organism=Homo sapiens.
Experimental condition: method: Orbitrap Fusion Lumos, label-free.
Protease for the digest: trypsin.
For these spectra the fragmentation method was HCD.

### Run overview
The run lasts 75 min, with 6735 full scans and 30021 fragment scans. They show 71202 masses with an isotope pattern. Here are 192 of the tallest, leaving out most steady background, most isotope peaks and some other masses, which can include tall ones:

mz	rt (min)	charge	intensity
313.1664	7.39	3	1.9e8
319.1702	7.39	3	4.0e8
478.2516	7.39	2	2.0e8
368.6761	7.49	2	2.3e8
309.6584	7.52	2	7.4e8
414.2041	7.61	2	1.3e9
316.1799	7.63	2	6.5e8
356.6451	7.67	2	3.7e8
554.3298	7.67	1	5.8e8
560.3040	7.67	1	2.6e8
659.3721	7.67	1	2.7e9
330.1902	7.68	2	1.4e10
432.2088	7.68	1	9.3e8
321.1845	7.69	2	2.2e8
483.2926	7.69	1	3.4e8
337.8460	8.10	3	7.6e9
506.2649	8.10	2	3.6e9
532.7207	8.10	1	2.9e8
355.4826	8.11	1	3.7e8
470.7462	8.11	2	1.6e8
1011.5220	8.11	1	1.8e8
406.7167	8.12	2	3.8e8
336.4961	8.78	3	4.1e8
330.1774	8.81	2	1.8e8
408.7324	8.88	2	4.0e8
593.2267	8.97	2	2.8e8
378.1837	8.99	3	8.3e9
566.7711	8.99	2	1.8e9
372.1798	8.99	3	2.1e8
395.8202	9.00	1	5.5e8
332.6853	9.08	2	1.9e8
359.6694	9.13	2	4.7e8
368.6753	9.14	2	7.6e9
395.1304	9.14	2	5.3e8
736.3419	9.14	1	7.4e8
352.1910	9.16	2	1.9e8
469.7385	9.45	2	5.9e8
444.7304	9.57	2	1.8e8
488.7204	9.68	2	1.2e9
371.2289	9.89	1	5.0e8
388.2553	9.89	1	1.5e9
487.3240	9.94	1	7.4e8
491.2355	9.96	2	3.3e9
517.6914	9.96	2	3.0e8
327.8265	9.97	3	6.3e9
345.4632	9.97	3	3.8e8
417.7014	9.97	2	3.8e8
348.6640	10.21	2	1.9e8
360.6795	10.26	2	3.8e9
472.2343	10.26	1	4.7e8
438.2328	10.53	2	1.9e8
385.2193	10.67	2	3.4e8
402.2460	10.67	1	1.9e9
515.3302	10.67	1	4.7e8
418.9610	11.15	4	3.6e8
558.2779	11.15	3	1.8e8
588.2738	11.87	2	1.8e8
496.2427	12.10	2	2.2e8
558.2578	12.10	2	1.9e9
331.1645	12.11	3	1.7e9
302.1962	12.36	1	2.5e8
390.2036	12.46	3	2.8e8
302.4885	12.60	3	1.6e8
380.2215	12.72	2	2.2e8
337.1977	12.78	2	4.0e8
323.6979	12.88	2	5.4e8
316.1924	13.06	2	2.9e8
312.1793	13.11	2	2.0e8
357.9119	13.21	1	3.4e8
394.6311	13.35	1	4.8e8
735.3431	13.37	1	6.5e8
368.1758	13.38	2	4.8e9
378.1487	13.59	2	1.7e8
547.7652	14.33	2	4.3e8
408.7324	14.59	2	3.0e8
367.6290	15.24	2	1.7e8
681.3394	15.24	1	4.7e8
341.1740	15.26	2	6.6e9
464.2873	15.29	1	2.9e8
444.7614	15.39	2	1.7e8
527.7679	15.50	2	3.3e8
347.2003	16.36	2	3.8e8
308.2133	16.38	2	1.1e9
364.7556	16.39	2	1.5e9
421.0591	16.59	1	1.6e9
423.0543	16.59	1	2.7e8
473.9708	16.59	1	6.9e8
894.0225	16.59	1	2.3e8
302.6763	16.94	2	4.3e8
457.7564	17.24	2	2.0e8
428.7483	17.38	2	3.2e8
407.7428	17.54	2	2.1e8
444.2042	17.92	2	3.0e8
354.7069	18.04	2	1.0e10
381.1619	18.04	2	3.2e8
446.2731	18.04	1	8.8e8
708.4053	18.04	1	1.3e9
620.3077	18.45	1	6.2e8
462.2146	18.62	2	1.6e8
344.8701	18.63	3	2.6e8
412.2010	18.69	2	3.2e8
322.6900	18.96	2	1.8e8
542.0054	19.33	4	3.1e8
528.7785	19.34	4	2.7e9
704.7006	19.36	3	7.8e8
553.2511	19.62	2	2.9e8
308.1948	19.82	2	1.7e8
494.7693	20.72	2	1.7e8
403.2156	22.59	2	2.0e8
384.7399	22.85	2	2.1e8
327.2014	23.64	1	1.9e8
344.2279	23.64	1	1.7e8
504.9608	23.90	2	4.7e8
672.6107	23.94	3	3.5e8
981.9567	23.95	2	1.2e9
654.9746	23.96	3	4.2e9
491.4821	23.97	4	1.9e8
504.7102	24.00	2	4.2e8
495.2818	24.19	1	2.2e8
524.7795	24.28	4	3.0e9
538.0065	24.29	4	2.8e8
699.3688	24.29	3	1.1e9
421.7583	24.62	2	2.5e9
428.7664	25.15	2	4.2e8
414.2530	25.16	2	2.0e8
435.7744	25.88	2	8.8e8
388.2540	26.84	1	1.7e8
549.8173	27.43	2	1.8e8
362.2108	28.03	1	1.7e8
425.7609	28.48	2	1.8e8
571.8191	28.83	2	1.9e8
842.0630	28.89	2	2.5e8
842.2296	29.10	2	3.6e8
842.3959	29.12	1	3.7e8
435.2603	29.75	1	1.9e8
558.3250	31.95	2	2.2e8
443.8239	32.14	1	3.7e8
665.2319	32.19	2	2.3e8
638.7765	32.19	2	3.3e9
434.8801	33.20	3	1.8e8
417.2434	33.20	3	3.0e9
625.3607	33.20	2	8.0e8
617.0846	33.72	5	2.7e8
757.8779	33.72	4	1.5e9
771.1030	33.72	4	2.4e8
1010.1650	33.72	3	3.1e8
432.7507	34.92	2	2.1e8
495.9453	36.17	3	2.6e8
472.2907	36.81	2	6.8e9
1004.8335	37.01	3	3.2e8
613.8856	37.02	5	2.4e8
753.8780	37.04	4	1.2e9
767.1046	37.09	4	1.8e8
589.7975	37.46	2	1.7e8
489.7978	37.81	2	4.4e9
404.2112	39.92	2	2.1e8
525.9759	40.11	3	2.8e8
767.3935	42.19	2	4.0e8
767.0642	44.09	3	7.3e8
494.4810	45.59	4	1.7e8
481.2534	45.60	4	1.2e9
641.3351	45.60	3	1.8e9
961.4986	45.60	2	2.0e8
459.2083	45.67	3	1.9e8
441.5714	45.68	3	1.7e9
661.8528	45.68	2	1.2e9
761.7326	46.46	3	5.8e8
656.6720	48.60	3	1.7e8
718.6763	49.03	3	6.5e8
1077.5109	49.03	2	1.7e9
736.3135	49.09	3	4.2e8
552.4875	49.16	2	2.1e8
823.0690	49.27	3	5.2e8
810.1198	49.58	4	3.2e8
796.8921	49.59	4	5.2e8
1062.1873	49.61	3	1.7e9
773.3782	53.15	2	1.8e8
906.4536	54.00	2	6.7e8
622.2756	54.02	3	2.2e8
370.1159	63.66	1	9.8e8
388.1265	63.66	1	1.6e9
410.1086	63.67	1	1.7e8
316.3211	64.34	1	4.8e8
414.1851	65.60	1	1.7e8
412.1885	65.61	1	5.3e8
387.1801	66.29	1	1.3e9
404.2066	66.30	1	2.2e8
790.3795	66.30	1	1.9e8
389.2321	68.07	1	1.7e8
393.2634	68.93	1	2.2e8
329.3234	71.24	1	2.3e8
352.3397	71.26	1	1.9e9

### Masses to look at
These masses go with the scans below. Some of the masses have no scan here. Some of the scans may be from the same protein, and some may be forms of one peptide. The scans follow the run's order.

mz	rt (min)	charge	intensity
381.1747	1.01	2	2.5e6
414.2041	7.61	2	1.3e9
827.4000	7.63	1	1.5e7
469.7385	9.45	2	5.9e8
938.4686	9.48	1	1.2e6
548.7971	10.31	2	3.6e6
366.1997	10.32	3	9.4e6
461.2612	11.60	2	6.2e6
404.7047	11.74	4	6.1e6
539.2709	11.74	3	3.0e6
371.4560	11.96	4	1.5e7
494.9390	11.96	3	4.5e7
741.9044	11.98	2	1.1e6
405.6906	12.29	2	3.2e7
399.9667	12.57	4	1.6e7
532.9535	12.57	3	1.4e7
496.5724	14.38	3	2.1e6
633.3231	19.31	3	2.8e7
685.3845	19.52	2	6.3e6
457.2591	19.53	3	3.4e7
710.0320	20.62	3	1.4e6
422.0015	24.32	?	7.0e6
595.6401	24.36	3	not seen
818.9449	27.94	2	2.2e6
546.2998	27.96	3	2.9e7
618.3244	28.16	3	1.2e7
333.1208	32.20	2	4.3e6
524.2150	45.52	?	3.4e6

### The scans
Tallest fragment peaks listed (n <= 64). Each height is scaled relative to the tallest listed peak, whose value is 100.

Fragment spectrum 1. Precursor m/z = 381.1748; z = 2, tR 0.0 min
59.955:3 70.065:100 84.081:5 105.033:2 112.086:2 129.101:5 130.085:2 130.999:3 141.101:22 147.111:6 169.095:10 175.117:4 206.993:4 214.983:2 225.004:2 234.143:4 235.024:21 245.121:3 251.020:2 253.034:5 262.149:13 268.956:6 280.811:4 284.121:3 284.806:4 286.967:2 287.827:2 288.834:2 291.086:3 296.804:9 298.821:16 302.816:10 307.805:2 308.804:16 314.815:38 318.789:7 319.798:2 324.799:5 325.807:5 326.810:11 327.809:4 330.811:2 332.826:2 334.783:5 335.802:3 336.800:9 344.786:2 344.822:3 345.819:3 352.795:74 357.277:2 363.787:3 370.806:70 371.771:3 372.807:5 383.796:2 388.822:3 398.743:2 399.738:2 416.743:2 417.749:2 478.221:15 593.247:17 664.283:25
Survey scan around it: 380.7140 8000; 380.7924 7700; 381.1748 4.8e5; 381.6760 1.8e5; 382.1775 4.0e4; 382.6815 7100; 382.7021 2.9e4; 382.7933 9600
ID: PADSESR
Estimated probability: 95%
Also possible: none found
Fragment ions: 70.065 (Imm-P) | 112.086 (Imm-R-NH3) | 141.101 (a2) | 169.095 (b2) | 175.117 (y1) | 245.121 (y2-NH3) | 262.149 (y2) | 284.121 (b3) | 478.221 (y4) | 593.247 (y5) | 664.283 (y6)

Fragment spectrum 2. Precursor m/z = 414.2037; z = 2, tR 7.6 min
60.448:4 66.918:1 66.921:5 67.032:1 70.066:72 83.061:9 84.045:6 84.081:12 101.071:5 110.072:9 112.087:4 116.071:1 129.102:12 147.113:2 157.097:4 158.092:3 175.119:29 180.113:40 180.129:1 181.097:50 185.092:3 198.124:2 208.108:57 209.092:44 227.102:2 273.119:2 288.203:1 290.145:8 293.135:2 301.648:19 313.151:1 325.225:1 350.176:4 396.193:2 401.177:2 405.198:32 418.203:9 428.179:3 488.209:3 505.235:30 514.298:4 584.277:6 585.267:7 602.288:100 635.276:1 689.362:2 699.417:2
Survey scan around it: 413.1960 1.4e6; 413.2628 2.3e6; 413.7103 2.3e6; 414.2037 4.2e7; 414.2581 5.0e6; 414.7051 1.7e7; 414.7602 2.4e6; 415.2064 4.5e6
ID: QPPSQDR
Estimated probability: 99%
Also possible: none found
Fragment ions: 70.066 (Imm-P) | 84.045 (Imm-Q-NH3) | 101.071 (a1) | 112.087 (Imm-R-NH3) | 157.097 (internal-PS-CO) | 158.092 (y1-NH3) | 175.119 (y1) | 185.092 (internal-PS) | 198.124 (a2) | 208.108 (b2-H2O) | 209.092 (b2-NH3) | 273.119 (y2-NH3) | 290.145 (y2) | 293.135 (y5-NH3^2+) | 301.648 (y5^2+) | 313.151 (internal-PSQ) | 350.176 (y6^2+) | 401.177 (y3-NH3) | 405.198 (prec-H2O^2+) | 418.203 (y3) | 428.179 (internal-PSQD) | 488.209 (y4-NH3) | 505.235 (y4) | 584.277 (y5-H2O) | 585.267 (y5-NH3) | 602.288 (y5) | 635.276 (b6-H2O)

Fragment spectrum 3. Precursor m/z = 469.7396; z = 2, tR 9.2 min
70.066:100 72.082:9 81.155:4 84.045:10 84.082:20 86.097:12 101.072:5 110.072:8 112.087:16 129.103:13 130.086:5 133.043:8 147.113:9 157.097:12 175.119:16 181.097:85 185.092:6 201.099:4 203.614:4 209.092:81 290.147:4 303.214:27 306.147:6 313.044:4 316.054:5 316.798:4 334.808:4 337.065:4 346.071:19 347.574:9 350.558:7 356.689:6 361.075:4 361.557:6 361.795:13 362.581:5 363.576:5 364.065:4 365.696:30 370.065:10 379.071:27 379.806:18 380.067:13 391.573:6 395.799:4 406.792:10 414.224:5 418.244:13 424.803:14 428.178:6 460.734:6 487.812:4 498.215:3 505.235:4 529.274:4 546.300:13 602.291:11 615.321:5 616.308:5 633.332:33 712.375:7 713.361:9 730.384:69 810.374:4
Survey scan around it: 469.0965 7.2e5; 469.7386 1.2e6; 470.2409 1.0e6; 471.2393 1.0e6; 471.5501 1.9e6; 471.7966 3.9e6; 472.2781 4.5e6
ID: [Gln->pyro-Glu]-QPPSQDRK
Estimated probability: 99%
Also possible: none found
Fragment ions: 70.066 (Imm-P) | 84.045 (a1) | 84.082 (Imm-K-NH3) | 101.072 (Imm-Q) | 112.087 (Imm-R-NH3) | 129.103 (y1-H2O) | 130.086 (y1-NH3) | 147.113 (y1) | 157.097 (internal-PS-CO) | 181.097 (a2) | 185.092 (internal-PS) | 209.092 (b2) | 303.214 (y2) | 306.147 (b3) | 356.689 (y6-H2O^2+) | 365.696 (y6^2+) | 414.224 (y7^2+) | 418.244 (y3) | 428.178 (internal-PSQD) | 460.734 (prec-H2O^2+) | 529.274 (y4-NH3) | 546.300 (y4) | 615.321 (y5-H2O) | 616.308 (y5-NH3) | 633.332 (y5) | 712.375 (y6-H2O) | 713.361 (y6-NH3) | 730.384 (y6)

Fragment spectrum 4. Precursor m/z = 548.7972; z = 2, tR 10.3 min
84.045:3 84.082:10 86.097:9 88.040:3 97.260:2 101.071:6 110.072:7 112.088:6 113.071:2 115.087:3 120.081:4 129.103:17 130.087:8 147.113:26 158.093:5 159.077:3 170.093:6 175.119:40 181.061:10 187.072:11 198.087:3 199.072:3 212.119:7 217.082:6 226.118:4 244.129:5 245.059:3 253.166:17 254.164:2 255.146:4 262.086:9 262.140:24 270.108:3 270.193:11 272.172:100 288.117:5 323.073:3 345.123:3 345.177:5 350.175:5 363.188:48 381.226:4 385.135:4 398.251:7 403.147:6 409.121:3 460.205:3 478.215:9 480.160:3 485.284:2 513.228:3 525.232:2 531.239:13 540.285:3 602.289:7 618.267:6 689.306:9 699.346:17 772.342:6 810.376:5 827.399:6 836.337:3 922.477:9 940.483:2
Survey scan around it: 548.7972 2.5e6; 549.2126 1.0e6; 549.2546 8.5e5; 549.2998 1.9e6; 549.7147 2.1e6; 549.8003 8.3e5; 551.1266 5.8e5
Against scan 2, the neutral mass is about 269.19 Da heavier. The peaks in common include that scan's y1, y5 and y6^2+.
ID: LRQPPSQDR
Estimated probability: 98%
Also possible: none found
Fragment ions: 84.045 (Imm-Q-NH3) | 86.097 (Imm-L/I) | 88.040 (Imm-D) | 101.071 (Imm-Q) | 112.088 (Imm-R-NH3) | 158.093 (y1-NH3) | 175.119 (y1) | 253.166 (b2-NH3) | 270.193 (b2) | 350.175 (y6^2+) | 381.226 (b3-NH3) | 398.251 (b3) | 525.232 (internal-PPSQD) | 540.285 (prec-NH3^2+) | 602.289 (y5) | 699.346 (y6) | 810.376 (y7-NH3) | 827.399 (y7) | 922.477 (b8)

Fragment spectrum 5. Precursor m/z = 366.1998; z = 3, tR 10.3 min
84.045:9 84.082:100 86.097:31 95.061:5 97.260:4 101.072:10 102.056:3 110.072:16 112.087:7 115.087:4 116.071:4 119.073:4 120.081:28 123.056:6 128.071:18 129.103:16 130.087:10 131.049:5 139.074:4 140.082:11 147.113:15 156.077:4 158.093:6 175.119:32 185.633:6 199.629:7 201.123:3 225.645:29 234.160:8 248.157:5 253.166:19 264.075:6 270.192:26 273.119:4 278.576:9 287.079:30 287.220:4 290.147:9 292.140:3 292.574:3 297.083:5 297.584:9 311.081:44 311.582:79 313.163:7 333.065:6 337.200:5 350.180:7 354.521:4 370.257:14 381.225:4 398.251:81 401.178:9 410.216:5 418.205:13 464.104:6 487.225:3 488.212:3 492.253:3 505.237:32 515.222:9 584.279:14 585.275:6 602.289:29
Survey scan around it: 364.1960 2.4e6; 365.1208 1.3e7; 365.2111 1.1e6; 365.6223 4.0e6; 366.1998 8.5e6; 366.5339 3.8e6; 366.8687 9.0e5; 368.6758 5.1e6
Same neutral mass as scan 4, in a different charge state and at about the same time. Recurring here: scan 4's b2, b3, y1 and y5.
ID: LRQPPSQDR
Estimated probability: 99%
Also possible: none found
Fragment ions: 84.045 (Imm-Q-NH3) | 86.097 (Imm-L/I) | 101.072 (Imm-Q) | 112.087 (Imm-R-NH3) | 158.093 (y1-NH3) | 175.119 (y1) | 199.629 (b3^2+) | 248.157 (b4^2+) | 253.166 (b2-NH3) | 270.192 (b2) | 273.119 (y2-NH3) | 290.147 (y2) | 370.257 (a3) | 381.225 (b3-NH3) | 398.251 (b3) | 401.178 (y3-NH3) | 418.205 (y3) | 487.225 (y4-H2O) | 488.212 (y4-NH3) | 492.253 (y8^2+) | 505.237 (y4) | 584.279 (y5-H2O) | 602.289 (y5)

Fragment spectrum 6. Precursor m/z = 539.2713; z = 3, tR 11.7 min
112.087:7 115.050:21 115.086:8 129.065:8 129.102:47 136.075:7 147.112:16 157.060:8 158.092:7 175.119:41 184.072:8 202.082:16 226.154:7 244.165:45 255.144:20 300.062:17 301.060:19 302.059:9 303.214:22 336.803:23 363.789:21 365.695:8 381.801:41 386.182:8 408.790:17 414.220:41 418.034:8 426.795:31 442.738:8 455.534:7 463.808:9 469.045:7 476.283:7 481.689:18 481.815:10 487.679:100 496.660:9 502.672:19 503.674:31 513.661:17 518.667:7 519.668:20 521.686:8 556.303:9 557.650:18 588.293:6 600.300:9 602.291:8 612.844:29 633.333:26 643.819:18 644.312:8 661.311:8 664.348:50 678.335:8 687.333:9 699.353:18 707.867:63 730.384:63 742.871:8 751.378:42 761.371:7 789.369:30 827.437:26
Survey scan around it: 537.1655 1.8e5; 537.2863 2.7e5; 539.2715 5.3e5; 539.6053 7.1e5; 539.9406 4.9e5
Compared with scan 3, the neutral mass is about 677.33 Da heavier. Shared peaks include that scan's y1, y2, y5, y6, y6^2+ and y7^2+.
ID: GGSSCLRQPPSQDRK
Estimated probability: 99%
Also possible: none found
Fragment ions: 112.087 (Imm-R-NH3) | 115.050 (b2) | 129.102 (y1-H2O) | 147.112 (y1) | 184.072 (b3-H2O) | 202.082 (b3) | 303.214 (y2) | 365.695 (y6^2+) | 386.182 (b8-H2O^2+) | 414.220 (y7^2+) | 556.303 (y9^2+) | 612.844 (y10^2+) | 633.333 (y5) | 661.311 (b7) | 664.348 (y11^2+) | 699.353 (y12-NH3^2+) | 707.867 (y12^2+) | 730.384 (y6) | 742.871 (y13-NH3^2+) | 751.378 (y13^2+) | 761.371 (a8) | 789.369 (b8) | 827.437 (y7)

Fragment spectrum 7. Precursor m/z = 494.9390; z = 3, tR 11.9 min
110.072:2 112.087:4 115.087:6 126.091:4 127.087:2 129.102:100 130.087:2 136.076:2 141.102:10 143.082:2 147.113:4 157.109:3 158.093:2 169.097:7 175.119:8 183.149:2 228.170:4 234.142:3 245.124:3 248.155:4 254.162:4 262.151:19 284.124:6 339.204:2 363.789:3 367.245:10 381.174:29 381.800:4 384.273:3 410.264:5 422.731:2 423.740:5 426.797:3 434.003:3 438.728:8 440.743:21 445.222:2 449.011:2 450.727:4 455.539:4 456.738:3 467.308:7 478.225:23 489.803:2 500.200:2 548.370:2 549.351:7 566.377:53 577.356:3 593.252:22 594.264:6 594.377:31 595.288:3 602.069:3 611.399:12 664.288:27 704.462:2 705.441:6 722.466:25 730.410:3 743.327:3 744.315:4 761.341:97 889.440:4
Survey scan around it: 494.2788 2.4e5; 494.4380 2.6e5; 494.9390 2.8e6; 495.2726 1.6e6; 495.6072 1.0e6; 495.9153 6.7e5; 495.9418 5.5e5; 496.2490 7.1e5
Relative to scan 1, the neutral mass is about 721.46 Da heavier. The peaks in common include scan 1's y1, y2, y4, y5 and y6.
ID: RPIQVKPADSESR
Estimated probability: 99%
Also possible: none found
Fragment ions: 112.087 (Imm-R-NH3) | 141.102 (internal-PA-CO) | 157.109 (y1-H2O) | 158.093 (y1-NH3) | 169.097 (internal-PA) | 175.119 (y1) | 228.170 (internal-VK) | 245.124 (y2-NH3) | 248.155 (b4^2+) | 254.162 (b2) | 262.151 (y2) | 284.124 (internal-PAD) | 339.204 (internal-PIQ) | 367.245 (b3) | 381.174 (y7^2+) | 410.264 (b7^2+) | 445.222 (y8^2+) | 478.225 (y4) | 500.200 (internal-PADSE) | 566.377 (a5) | 593.252 (y5) | 594.377 (b5) | 664.288 (y6) | 704.462 (b6-H2O) | 705.441 (b6-NH3) | 722.466 (b6) | 743.327 (y7-H2O) | 744.315 (y7-NH3) | 761.341 (y7) | 889.440 (y8)

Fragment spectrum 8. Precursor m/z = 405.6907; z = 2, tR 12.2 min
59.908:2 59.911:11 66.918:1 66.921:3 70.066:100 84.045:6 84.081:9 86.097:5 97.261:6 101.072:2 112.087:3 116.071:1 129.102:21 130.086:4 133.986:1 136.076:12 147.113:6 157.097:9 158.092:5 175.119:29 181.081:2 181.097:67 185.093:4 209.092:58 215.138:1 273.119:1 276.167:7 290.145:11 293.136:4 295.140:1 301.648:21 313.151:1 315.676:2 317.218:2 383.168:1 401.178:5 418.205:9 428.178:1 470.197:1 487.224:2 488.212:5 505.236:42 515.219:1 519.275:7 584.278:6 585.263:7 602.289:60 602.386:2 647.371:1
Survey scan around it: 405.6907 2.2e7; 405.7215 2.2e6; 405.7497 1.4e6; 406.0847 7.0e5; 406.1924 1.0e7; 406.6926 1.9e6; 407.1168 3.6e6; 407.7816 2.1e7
Relative to scan 2, the neutral mass is about 17.03 Da lighter. The peaks in common include that scan's y1, y2, y3, y4, y5 and y5^2+.
ID: [Gln->pyro-Glu]-QPPSQDR
Estimated probability: 99%
Also possible: none found
Fragment ions: 70.066 (Imm-P) | 84.045 (a1) | 101.072 (Imm-Q) | 112.087 (Imm-R-NH3) | 157.097 (internal-PS-CO) | 158.092 (y1-NH3) | 175.119 (y1) | 181.097 (a2) | 185.093 (internal-PS) | 209.092 (b2) | 273.119 (y2-NH3) | 290.145 (y2) | 293.136 (y5-NH3^2+) | 295.140 (internal-PSQ-H2O) | 301.648 (y5^2+) | 313.151 (internal-PSQ) | 401.178 (y3-NH3) | 418.205 (y3) | 428.178 (internal-PSQD) | 487.224 (y4-H2O) | 488.212 (y4-NH3) | 505.236 (y4) | 584.278 (y5-H2O) | 585.263 (y5-NH3) | 602.289 (y5)

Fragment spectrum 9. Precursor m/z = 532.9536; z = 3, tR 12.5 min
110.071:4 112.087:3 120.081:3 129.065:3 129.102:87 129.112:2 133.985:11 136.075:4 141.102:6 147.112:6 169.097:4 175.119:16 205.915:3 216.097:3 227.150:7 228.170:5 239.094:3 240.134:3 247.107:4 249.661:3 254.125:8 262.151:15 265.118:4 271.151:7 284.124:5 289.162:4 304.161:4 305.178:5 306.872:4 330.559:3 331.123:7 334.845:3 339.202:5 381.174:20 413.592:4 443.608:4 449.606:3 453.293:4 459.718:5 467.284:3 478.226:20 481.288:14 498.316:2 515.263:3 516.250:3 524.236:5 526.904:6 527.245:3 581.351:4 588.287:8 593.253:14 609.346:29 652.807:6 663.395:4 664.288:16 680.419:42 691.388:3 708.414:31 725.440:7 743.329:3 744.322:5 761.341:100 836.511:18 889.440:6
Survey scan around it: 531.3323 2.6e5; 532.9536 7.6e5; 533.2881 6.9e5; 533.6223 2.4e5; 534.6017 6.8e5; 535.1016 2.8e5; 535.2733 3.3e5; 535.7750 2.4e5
Relative to scan 7, this peptide measures about 114.04 Da heavier. Recurring here: that scan's y1, y2, y4, y5, y6, y7, y7^2+ and y8. Shifted by that mass, divided by the ion's charge: scan 7's b3 to 481.288 (b4 here), b4^2+ to 305.178 (b5^2+ here), b5 to 708.414 (b6 here), b6 to 836.511 (b7 here), b7^2+ to 467.284 (b8^2+ here).
ID: NRPIQVKPADSESR
Estimated probability: 99%
Also possible: none found
Fragment ions: 112.087 (Imm-R-NH3) | 141.102 (internal-PA-CO) | 169.097 (internal-PA) | 175.119 (y1) | 228.170 (internal-VK) | 254.125 (b2-NH3) | 262.151 (y2) | 271.151 (b2) | 284.124 (internal-PAD) | 305.178 (b5^2+) | 339.202 (internal-PIQ) | 381.174 (y7^2+) | 453.293 (a4) | 467.284 (b8^2+) | 478.226 (y4) | 481.288 (b4) | 581.351 (a5) | 593.253 (y5) | 609.346 (b5) | 664.288 (y6) | 680.419 (a6) | 691.388 (b6-NH3) | 708.414 (b6) | 743.329 (y7-H2O) | 744.322 (y7-NH3) | 761.341 (y7) | 836.511 (b7) | 889.440 (y8)

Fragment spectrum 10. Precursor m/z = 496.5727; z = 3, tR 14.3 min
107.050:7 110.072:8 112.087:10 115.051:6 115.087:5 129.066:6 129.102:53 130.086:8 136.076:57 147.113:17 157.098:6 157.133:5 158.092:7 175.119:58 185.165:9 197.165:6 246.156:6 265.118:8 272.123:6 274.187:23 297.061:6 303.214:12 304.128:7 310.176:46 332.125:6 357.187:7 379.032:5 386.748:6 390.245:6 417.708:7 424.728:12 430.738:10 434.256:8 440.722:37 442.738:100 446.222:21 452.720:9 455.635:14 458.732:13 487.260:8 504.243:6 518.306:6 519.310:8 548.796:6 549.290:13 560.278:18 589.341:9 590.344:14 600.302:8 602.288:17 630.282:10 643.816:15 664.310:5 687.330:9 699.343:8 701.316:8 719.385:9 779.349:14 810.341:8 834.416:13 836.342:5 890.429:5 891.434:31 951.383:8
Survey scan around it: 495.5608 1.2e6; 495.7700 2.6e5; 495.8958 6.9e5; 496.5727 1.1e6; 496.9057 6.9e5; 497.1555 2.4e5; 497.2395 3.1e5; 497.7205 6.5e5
Relative to scan 6, this peptide measures about 128.10 Da lighter. The peaks in common include that scan's b2. Moved by the same mass, divided by the ion's charge: that scan's y2 to 175.119 (y1 here), y6 to 602.288 (y5 here), y7 to 699.343 (y6 here), y10^2+ to 548.796 (y9^2+ here), y11^2+ to 600.302 (y10^2+ here).
ID: GGSSCLRQPPSQDR
Estimated probability: 90%
Also possible: none found
Fragment ions: 112.087 (Imm-R-NH3) | 115.051 (b2) | 158.092 (y1-NH3) | 175.119 (y1) | 548.796 (y9^2+) | 600.302 (y10^2+) | 602.288 (y5) | 643.816 (y11^2+) | 687.330 (y12^2+) | 699.343 (y6)

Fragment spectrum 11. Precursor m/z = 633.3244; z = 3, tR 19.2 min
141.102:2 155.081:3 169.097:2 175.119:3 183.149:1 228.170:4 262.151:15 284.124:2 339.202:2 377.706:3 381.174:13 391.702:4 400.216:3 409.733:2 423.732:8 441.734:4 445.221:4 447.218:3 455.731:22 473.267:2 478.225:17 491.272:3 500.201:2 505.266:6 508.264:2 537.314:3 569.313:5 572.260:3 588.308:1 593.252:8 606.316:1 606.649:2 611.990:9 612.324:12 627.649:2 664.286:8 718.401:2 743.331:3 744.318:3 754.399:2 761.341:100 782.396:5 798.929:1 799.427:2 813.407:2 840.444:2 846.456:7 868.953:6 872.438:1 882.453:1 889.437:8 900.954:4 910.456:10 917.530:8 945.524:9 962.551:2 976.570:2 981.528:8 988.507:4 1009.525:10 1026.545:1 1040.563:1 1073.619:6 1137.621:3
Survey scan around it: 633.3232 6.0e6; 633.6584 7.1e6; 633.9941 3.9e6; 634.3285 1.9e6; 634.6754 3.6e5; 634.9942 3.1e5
Relative to scan 9, the neutral mass is about 301.11 Da heavier. Shared peaks include that scan's y1, y2, y4, y5, y6, y7, y7^2+ and y8. Shifted by that mass, divided by the ion's charge: scan 9's b2 to 572.260 (b5 here), b4 to 782.396 (b7 here), b5 to 910.456 (b8 here), b5^2+ to 455.731 (b8^2+ here), b6 to 1009.525 (b9 here).
ID: PGM[Oxidation]NRPIQVKPADSESR
Estimated probability: 99%
Also possible: none found
Fragment ions: 141.102 (internal-PA-CO) | 155.081 (b2) | 169.097 (internal-PA) | 175.119 (y1) | 228.170 (internal-VK) | 262.151 (y2) | 284.124 (internal-PAD) | 339.202 (internal-PIQ) | 381.174 (y7^2+) | 391.702 (b7^2+) | 445.221 (y8^2+) | 447.218 (b8-NH3^2+) | 455.731 (b8^2+) | 478.225 (y4) | 500.201 (internal-PADSE) | 505.266 (b9^2+) | 508.264 (b5-CH4SO) | 569.313 (b10^2+) | 572.260 (b5) | 593.252 (y5) | 606.316 (y11-H2O^2+) | 611.990 (prec-CH4SO^3+) | 612.324 (prec-CH4SO^3+ isotope) | 627.649 (prec-NH3^3+) | 664.286 (y6) | 718.401 (b7-CH4SO) | 743.331 (y7-H2O) | 744.318 (y7-NH3) | 754.399 (a7) | 761.341 (y7) | 782.396 (b7) | 798.929 (y14^2+) | 799.427 (y14^2+ isotope) | 840.444 (y15-CH4SO^2+) | 846.456 (b8-CH4SO) | 868.953 (y16-CH4SO^2+) | 872.438 (y15^2+) | 889.437 (y8) | 900.954 (y16^2+) | 910.456 (b8) | 945.524 (b9-CH4SO) | 981.528 (a9) | 988.507 (y9) | 1009.525 (b9) | 1073.619 (b10-CH4SO) | 1137.621 (b10)

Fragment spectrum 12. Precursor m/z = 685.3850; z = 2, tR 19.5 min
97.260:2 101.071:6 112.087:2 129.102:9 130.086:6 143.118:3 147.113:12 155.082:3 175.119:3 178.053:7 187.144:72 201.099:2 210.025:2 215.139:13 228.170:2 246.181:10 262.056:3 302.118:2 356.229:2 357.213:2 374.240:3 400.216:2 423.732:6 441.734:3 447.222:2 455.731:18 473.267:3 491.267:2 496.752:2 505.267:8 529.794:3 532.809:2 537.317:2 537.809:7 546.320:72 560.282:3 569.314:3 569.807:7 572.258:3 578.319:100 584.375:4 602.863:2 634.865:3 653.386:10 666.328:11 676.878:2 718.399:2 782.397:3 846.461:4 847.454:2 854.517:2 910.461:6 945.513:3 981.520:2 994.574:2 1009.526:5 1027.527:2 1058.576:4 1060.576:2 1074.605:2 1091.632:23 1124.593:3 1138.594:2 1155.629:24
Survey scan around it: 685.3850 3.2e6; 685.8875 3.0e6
ID: TLPGM[Oxidation]NRPIQVK
Estimated probability: 99%
Also possible: none found
Fragment ions: 101.071 (Imm-Q) | 112.087 (Imm-R-NH3) | 129.102 (y1-H2O) | 130.086 (y1-NH3) | 147.113 (y1) | 155.082 (internal-PG) | 187.144 (a2) | 215.139 (b2) | 228.170 (y2-H2O) | 246.181 (y2) | 302.118 (internal-PGM[Oxidation]) | 356.229 (y3-H2O) | 357.213 (y3-NH3) | 374.240 (y3) | 529.794 (y9^2+) | 546.320 (y10-CH4SO^2+) | 569.807 (y10-NH3^2+) | 572.258 (internal-PGM[Oxidation]NR) | 578.319 (y10^2+) | 584.375 (y5) | 602.863 (y11-CH4SO^2+) | 634.865 (y11^2+) | 653.386 (prec-CH4SO^2+) | 676.878 (prec-NH3^2+) | 854.517 (y7) | 994.574 (y9-CH4SO) | 1058.576 (y9) | 1091.632 (y10-CH4SO) | 1124.593 (b10) | 1138.594 (y10-NH3) | 1155.629 (y10)

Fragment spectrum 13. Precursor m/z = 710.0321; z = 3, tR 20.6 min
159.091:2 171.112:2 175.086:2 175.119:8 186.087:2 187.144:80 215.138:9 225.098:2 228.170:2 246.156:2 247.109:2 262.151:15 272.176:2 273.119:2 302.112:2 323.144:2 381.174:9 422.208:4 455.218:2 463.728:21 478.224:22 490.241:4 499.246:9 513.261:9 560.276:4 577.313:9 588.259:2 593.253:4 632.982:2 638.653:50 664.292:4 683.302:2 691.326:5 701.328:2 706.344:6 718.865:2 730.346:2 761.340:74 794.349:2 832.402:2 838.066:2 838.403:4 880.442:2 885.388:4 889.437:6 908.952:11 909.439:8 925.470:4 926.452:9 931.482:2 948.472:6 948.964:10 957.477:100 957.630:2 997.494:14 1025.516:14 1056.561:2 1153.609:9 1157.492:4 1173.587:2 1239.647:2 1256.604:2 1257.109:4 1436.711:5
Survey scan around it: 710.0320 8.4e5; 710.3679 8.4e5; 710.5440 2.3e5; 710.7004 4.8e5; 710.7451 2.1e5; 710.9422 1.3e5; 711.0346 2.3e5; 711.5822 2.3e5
Against scan 9, this peptide measures about 531.24 Da heavier. Recurring here: scan 9's y1, y2, y4, y5, y6, y7, y7^2+ and y8. Moved by the same mass: that scan's b6 to 1239.647 (b11 here).
ID: TLPGM[Dioxidation]NRPIQVKPADSESR
Estimated probability: 80%
Also possible: another sequence or form - 20%
Fragment ions: 175.119 (y1) | 187.144 (a2) | 215.138 (b2) | 228.170 (internal-VK) | 262.151 (y2) | 381.174 (y7^2+) | 478.224 (y4) | 588.259 (internal-PGM[Dioxidation]NR) | 593.253 (y5) | 638.653 (y17^3+) | 664.292 (y6) | 761.340 (y7) | 880.442 (y15^2+) | 889.437 (y8) | 908.952 (y16^2+) | 948.472 (y17-H2O^2+) | 948.964 (y17-NH3^2+) | 957.477 (y17^2+) | 1239.647 (b11)

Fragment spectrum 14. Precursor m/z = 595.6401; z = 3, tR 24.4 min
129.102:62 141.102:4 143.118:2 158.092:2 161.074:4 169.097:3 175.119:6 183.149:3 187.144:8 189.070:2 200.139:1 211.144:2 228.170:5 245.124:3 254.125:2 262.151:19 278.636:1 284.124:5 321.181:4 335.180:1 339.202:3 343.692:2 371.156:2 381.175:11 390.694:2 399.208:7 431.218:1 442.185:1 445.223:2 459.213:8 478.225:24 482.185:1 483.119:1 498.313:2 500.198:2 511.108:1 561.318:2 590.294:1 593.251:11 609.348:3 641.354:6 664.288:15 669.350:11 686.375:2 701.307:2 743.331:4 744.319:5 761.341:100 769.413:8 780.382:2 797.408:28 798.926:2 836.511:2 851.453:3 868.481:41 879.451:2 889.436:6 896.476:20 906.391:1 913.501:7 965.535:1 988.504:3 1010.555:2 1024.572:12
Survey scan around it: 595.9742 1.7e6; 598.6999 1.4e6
Against scan 9, the neutral mass is about 188.06 Da heavier. The peaks in common include scan 9's y1, y2, y4, y5, y6, y7, y7^2+ and y8. Moved by the same mass, divided by the ion's charge: scan 9's b2 to 459.213 (b4 here), b4 to 669.350 (b6 here), b5 to 797.408 (b7 here), b5^2+ to 399.208 (b7^2+ here), b6 to 896.476 (b8 here).
ID: GMNRPIQVKPADSESR
Estimated probability: 99%
Also possible: none found
Fragment ions: 141.102 (internal-PA-CO) | 158.092 (y1-NH3) | 161.074 (a2) | 169.097 (internal-PA) | 175.119 (y1) | 183.149 (internal-PI-CO) | 189.070 (b2) | 211.144 (internal-PI) | 228.170 (internal-VK) | 245.124 (y2-NH3) | 262.151 (y2) | 278.636 (b5^2+) | 284.124 (internal-PAD) | 335.180 (b6^2+) | 339.202 (internal-PIQ) | 371.156 (internal-PADS) | 381.175 (y7^2+) | 390.694 (b7-NH3^2+) | 399.208 (b7^2+) | 431.218 (a4) | 442.185 (b4-NH3) | 445.223 (y8^2+) | 459.213 (b4) | 478.225 (y4) | 500.198 (internal-PADSE) | 561.318 (b10^2+) | 593.251 (y5) | 641.354 (a6) | 664.288 (y6) | 669.350 (b6) | 743.331 (y7-H2O) | 744.319 (y7-NH3) | 761.341 (y7) | 769.413 (a7) | 780.382 (b7-NH3) | 797.408 (b7) | 798.926 (y14^2+) | 868.481 (a8) | 879.451 (b8-NH3) | 889.436 (y8) | 896.476 (b8) | 988.504 (y9) | 1024.572 (b9)

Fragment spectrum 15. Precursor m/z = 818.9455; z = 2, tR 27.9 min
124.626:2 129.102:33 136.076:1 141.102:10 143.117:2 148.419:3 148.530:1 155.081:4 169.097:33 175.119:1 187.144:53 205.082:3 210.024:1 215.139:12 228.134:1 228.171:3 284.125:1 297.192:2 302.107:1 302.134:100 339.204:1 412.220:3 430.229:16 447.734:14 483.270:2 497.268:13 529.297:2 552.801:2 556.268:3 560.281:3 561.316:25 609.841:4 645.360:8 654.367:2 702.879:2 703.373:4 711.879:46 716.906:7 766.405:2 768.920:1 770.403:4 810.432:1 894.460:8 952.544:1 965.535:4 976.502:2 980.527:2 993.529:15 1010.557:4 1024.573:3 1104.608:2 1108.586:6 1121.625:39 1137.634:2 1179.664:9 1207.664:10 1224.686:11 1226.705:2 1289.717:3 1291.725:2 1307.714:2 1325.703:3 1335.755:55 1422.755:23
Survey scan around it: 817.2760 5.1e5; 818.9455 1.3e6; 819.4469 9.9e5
Against scan 12, the neutral mass is about 267.12 Da heavier. The peaks in common include that scan's b2. Shifted by that mass, divided by the ion's charge: that scan's y9 to 1325.703 (y12 here), y10 to 1422.755 (y13 here), y10^2+ to 711.879 (y13^2+ here).
ID: TLPGMNRPIQVKPAD
Estimated probability: 99%
Also possible: none found
Fragment ions: 141.102 (internal-PA-CO) | 155.081 (internal-PG) | 169.097 (internal-PA) | 187.144 (a2) | 205.082 (y2) | 215.139 (b2) | 228.134 (internal-QV) | 228.171 (internal-VK) | 284.125 (y3-H2O) | 297.192 (internal-KPA) | 302.134 (y3) | 339.204 (internal-PIQ) | 412.220 (y4-H2O) | 430.229 (y4) | 529.297 (y5) | 556.268 (internal-PGMNR) | 702.879 (y13-H2O^2+) | 703.373 (y13-NH3^2+) | 711.879 (y13^2+) | 716.906 (b13^2+) | 770.403 (b7) | 810.432 (prec-NH3^2+) | 952.544 (a9) | 980.527 (b9) | 1108.586 (b10) | 1137.634 (y10) | 1179.664 (a11) | 1207.664 (b11) | 1325.703 (y12) | 1335.755 (b12) | 1422.755 (y13)

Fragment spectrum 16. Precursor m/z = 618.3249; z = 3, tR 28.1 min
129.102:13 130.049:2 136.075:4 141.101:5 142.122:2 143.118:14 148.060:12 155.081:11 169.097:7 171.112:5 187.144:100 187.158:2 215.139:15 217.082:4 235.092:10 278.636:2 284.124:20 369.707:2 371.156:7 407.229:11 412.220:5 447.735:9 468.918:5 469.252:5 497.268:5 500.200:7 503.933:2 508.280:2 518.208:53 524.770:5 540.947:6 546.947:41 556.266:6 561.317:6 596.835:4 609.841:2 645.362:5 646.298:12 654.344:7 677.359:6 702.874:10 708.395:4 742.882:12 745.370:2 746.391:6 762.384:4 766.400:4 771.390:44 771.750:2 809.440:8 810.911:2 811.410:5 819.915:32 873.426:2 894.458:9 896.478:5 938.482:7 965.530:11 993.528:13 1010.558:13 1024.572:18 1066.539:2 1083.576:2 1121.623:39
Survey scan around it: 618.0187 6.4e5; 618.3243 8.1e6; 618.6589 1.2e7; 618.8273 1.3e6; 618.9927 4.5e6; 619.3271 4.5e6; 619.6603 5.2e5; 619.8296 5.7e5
Against scan 15, this peptide measures about 216.08 Da heavier. Recurring here: scan 15's b2. Shifted by that mass, divided by the ion's charge: that scan's y3 to 518.208 (y5 here), y4 to 646.298 (y6 here), y5 to 745.370 (y7 here), y13^2+ to 819.915 (y15^2+ here).
ID: TLPGMNRPIQVKPADSE
Estimated probability: 99%
Also possible: none found
Fragment ions: 130.049 (y1-H2O) | 141.101 (internal-PA-CO) | 148.060 (y1) | 155.081 (internal-PG) | 169.097 (internal-PA) | 187.144 (a2) | 215.139 (b2) | 217.082 (y2-H2O) | 235.092 (y2) | 284.124 (internal-PAD) | 371.156 (internal-PADS) | 412.220 (internal-KPAD) | 500.200 (y5-H2O) | 518.208 (y5) | 546.947 (y15^3+) | 556.266 (internal-PGMNR) | 646.298 (y6) | 677.359 (y12^2+) | 708.395 (b13-NH3^2+) | 742.882 (y13^2+) | 745.370 (y7) | 762.384 (y14-H2O^2+) | 771.390 (y14^2+) | 810.911 (y15-H2O^2+) | 811.410 (y15-NH3^2+) | 819.915 (y15^2+) | 873.426 (y8) | 1066.539 (y10-NH3) | 1083.576 (y10)

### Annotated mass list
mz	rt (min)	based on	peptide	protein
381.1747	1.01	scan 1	PADSESR	CELF4 (or a close relative)
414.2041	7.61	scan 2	QPPSQDR	CELF4
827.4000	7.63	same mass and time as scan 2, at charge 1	QPPSQDR	CELF4
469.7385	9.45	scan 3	[Gln->pyro-Glu]-QPPSQDRK	CELF4
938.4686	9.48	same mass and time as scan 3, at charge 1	[Gln->pyro-Glu]-QPPSQDRK	CELF4
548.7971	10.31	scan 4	LRQPPSQDR	CELF4
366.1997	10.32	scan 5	LRQPPSQDR	CELF4
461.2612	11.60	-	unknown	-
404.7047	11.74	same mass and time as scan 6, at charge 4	GGSSCLRQPPSQDRK	CELF4
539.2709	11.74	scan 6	GGSSCLRQPPSQDRK	CELF4
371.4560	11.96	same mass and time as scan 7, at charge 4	RPIQVKPADSESR	CELF4 (or a close relative)
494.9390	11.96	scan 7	RPIQVKPADSESR	CELF4 (or a close relative)
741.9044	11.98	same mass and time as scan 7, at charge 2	RPIQVKPADSESR	CELF4 (or a close relative)
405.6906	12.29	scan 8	[Gln->pyro-Glu]-QPPSQDR	CELF4
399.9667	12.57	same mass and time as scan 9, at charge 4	NRPIQVKPADSESR	CELF4 (or a close relative)
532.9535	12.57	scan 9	NRPIQVKPADSESR	CELF4 (or a close relative)
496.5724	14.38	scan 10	GGSSCLRQPPSQDR	CELF4
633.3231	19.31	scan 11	PGM[Oxidation]NRPIQVKPADSESR	CELF4 (or a close relative)
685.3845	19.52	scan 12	TLPGM[Oxidation]NRPIQVK	CELF4 (or a close relative)
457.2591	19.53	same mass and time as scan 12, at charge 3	TLPGM[Oxidation]NRPIQVK	CELF4 (or a close relative)
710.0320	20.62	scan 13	TLPGM[Dioxidation]NRPIQVKPADSESR (uncertain)	CELF4 (or a close relative), if the peptide is right
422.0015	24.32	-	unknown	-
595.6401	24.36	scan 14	GMNRPIQVKPADSESR	CELF4 (or a close relative)
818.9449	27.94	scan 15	TLPGMNRPIQVKPAD	CELF4 (or a close relative)
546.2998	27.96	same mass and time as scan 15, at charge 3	TLPGMNRPIQVKPAD	CELF4 (or a close relative)
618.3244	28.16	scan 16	TLPGMNRPIQVKPADSE	CELF4 (or a close relative)
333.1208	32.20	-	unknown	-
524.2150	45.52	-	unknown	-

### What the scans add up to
- Scans 1, 2, 3, 4, 5, 6, 7, 8, 9, 10, 11, 12, 14, 15 and 16: 13 peptides of CUGBP Elav-like family member 4 (CELF4, Q9BZC1). These scans cover residues 120-153 of its 486 residues. 8 of the peptides could also come from a close relative. Scan 13 may belong here too.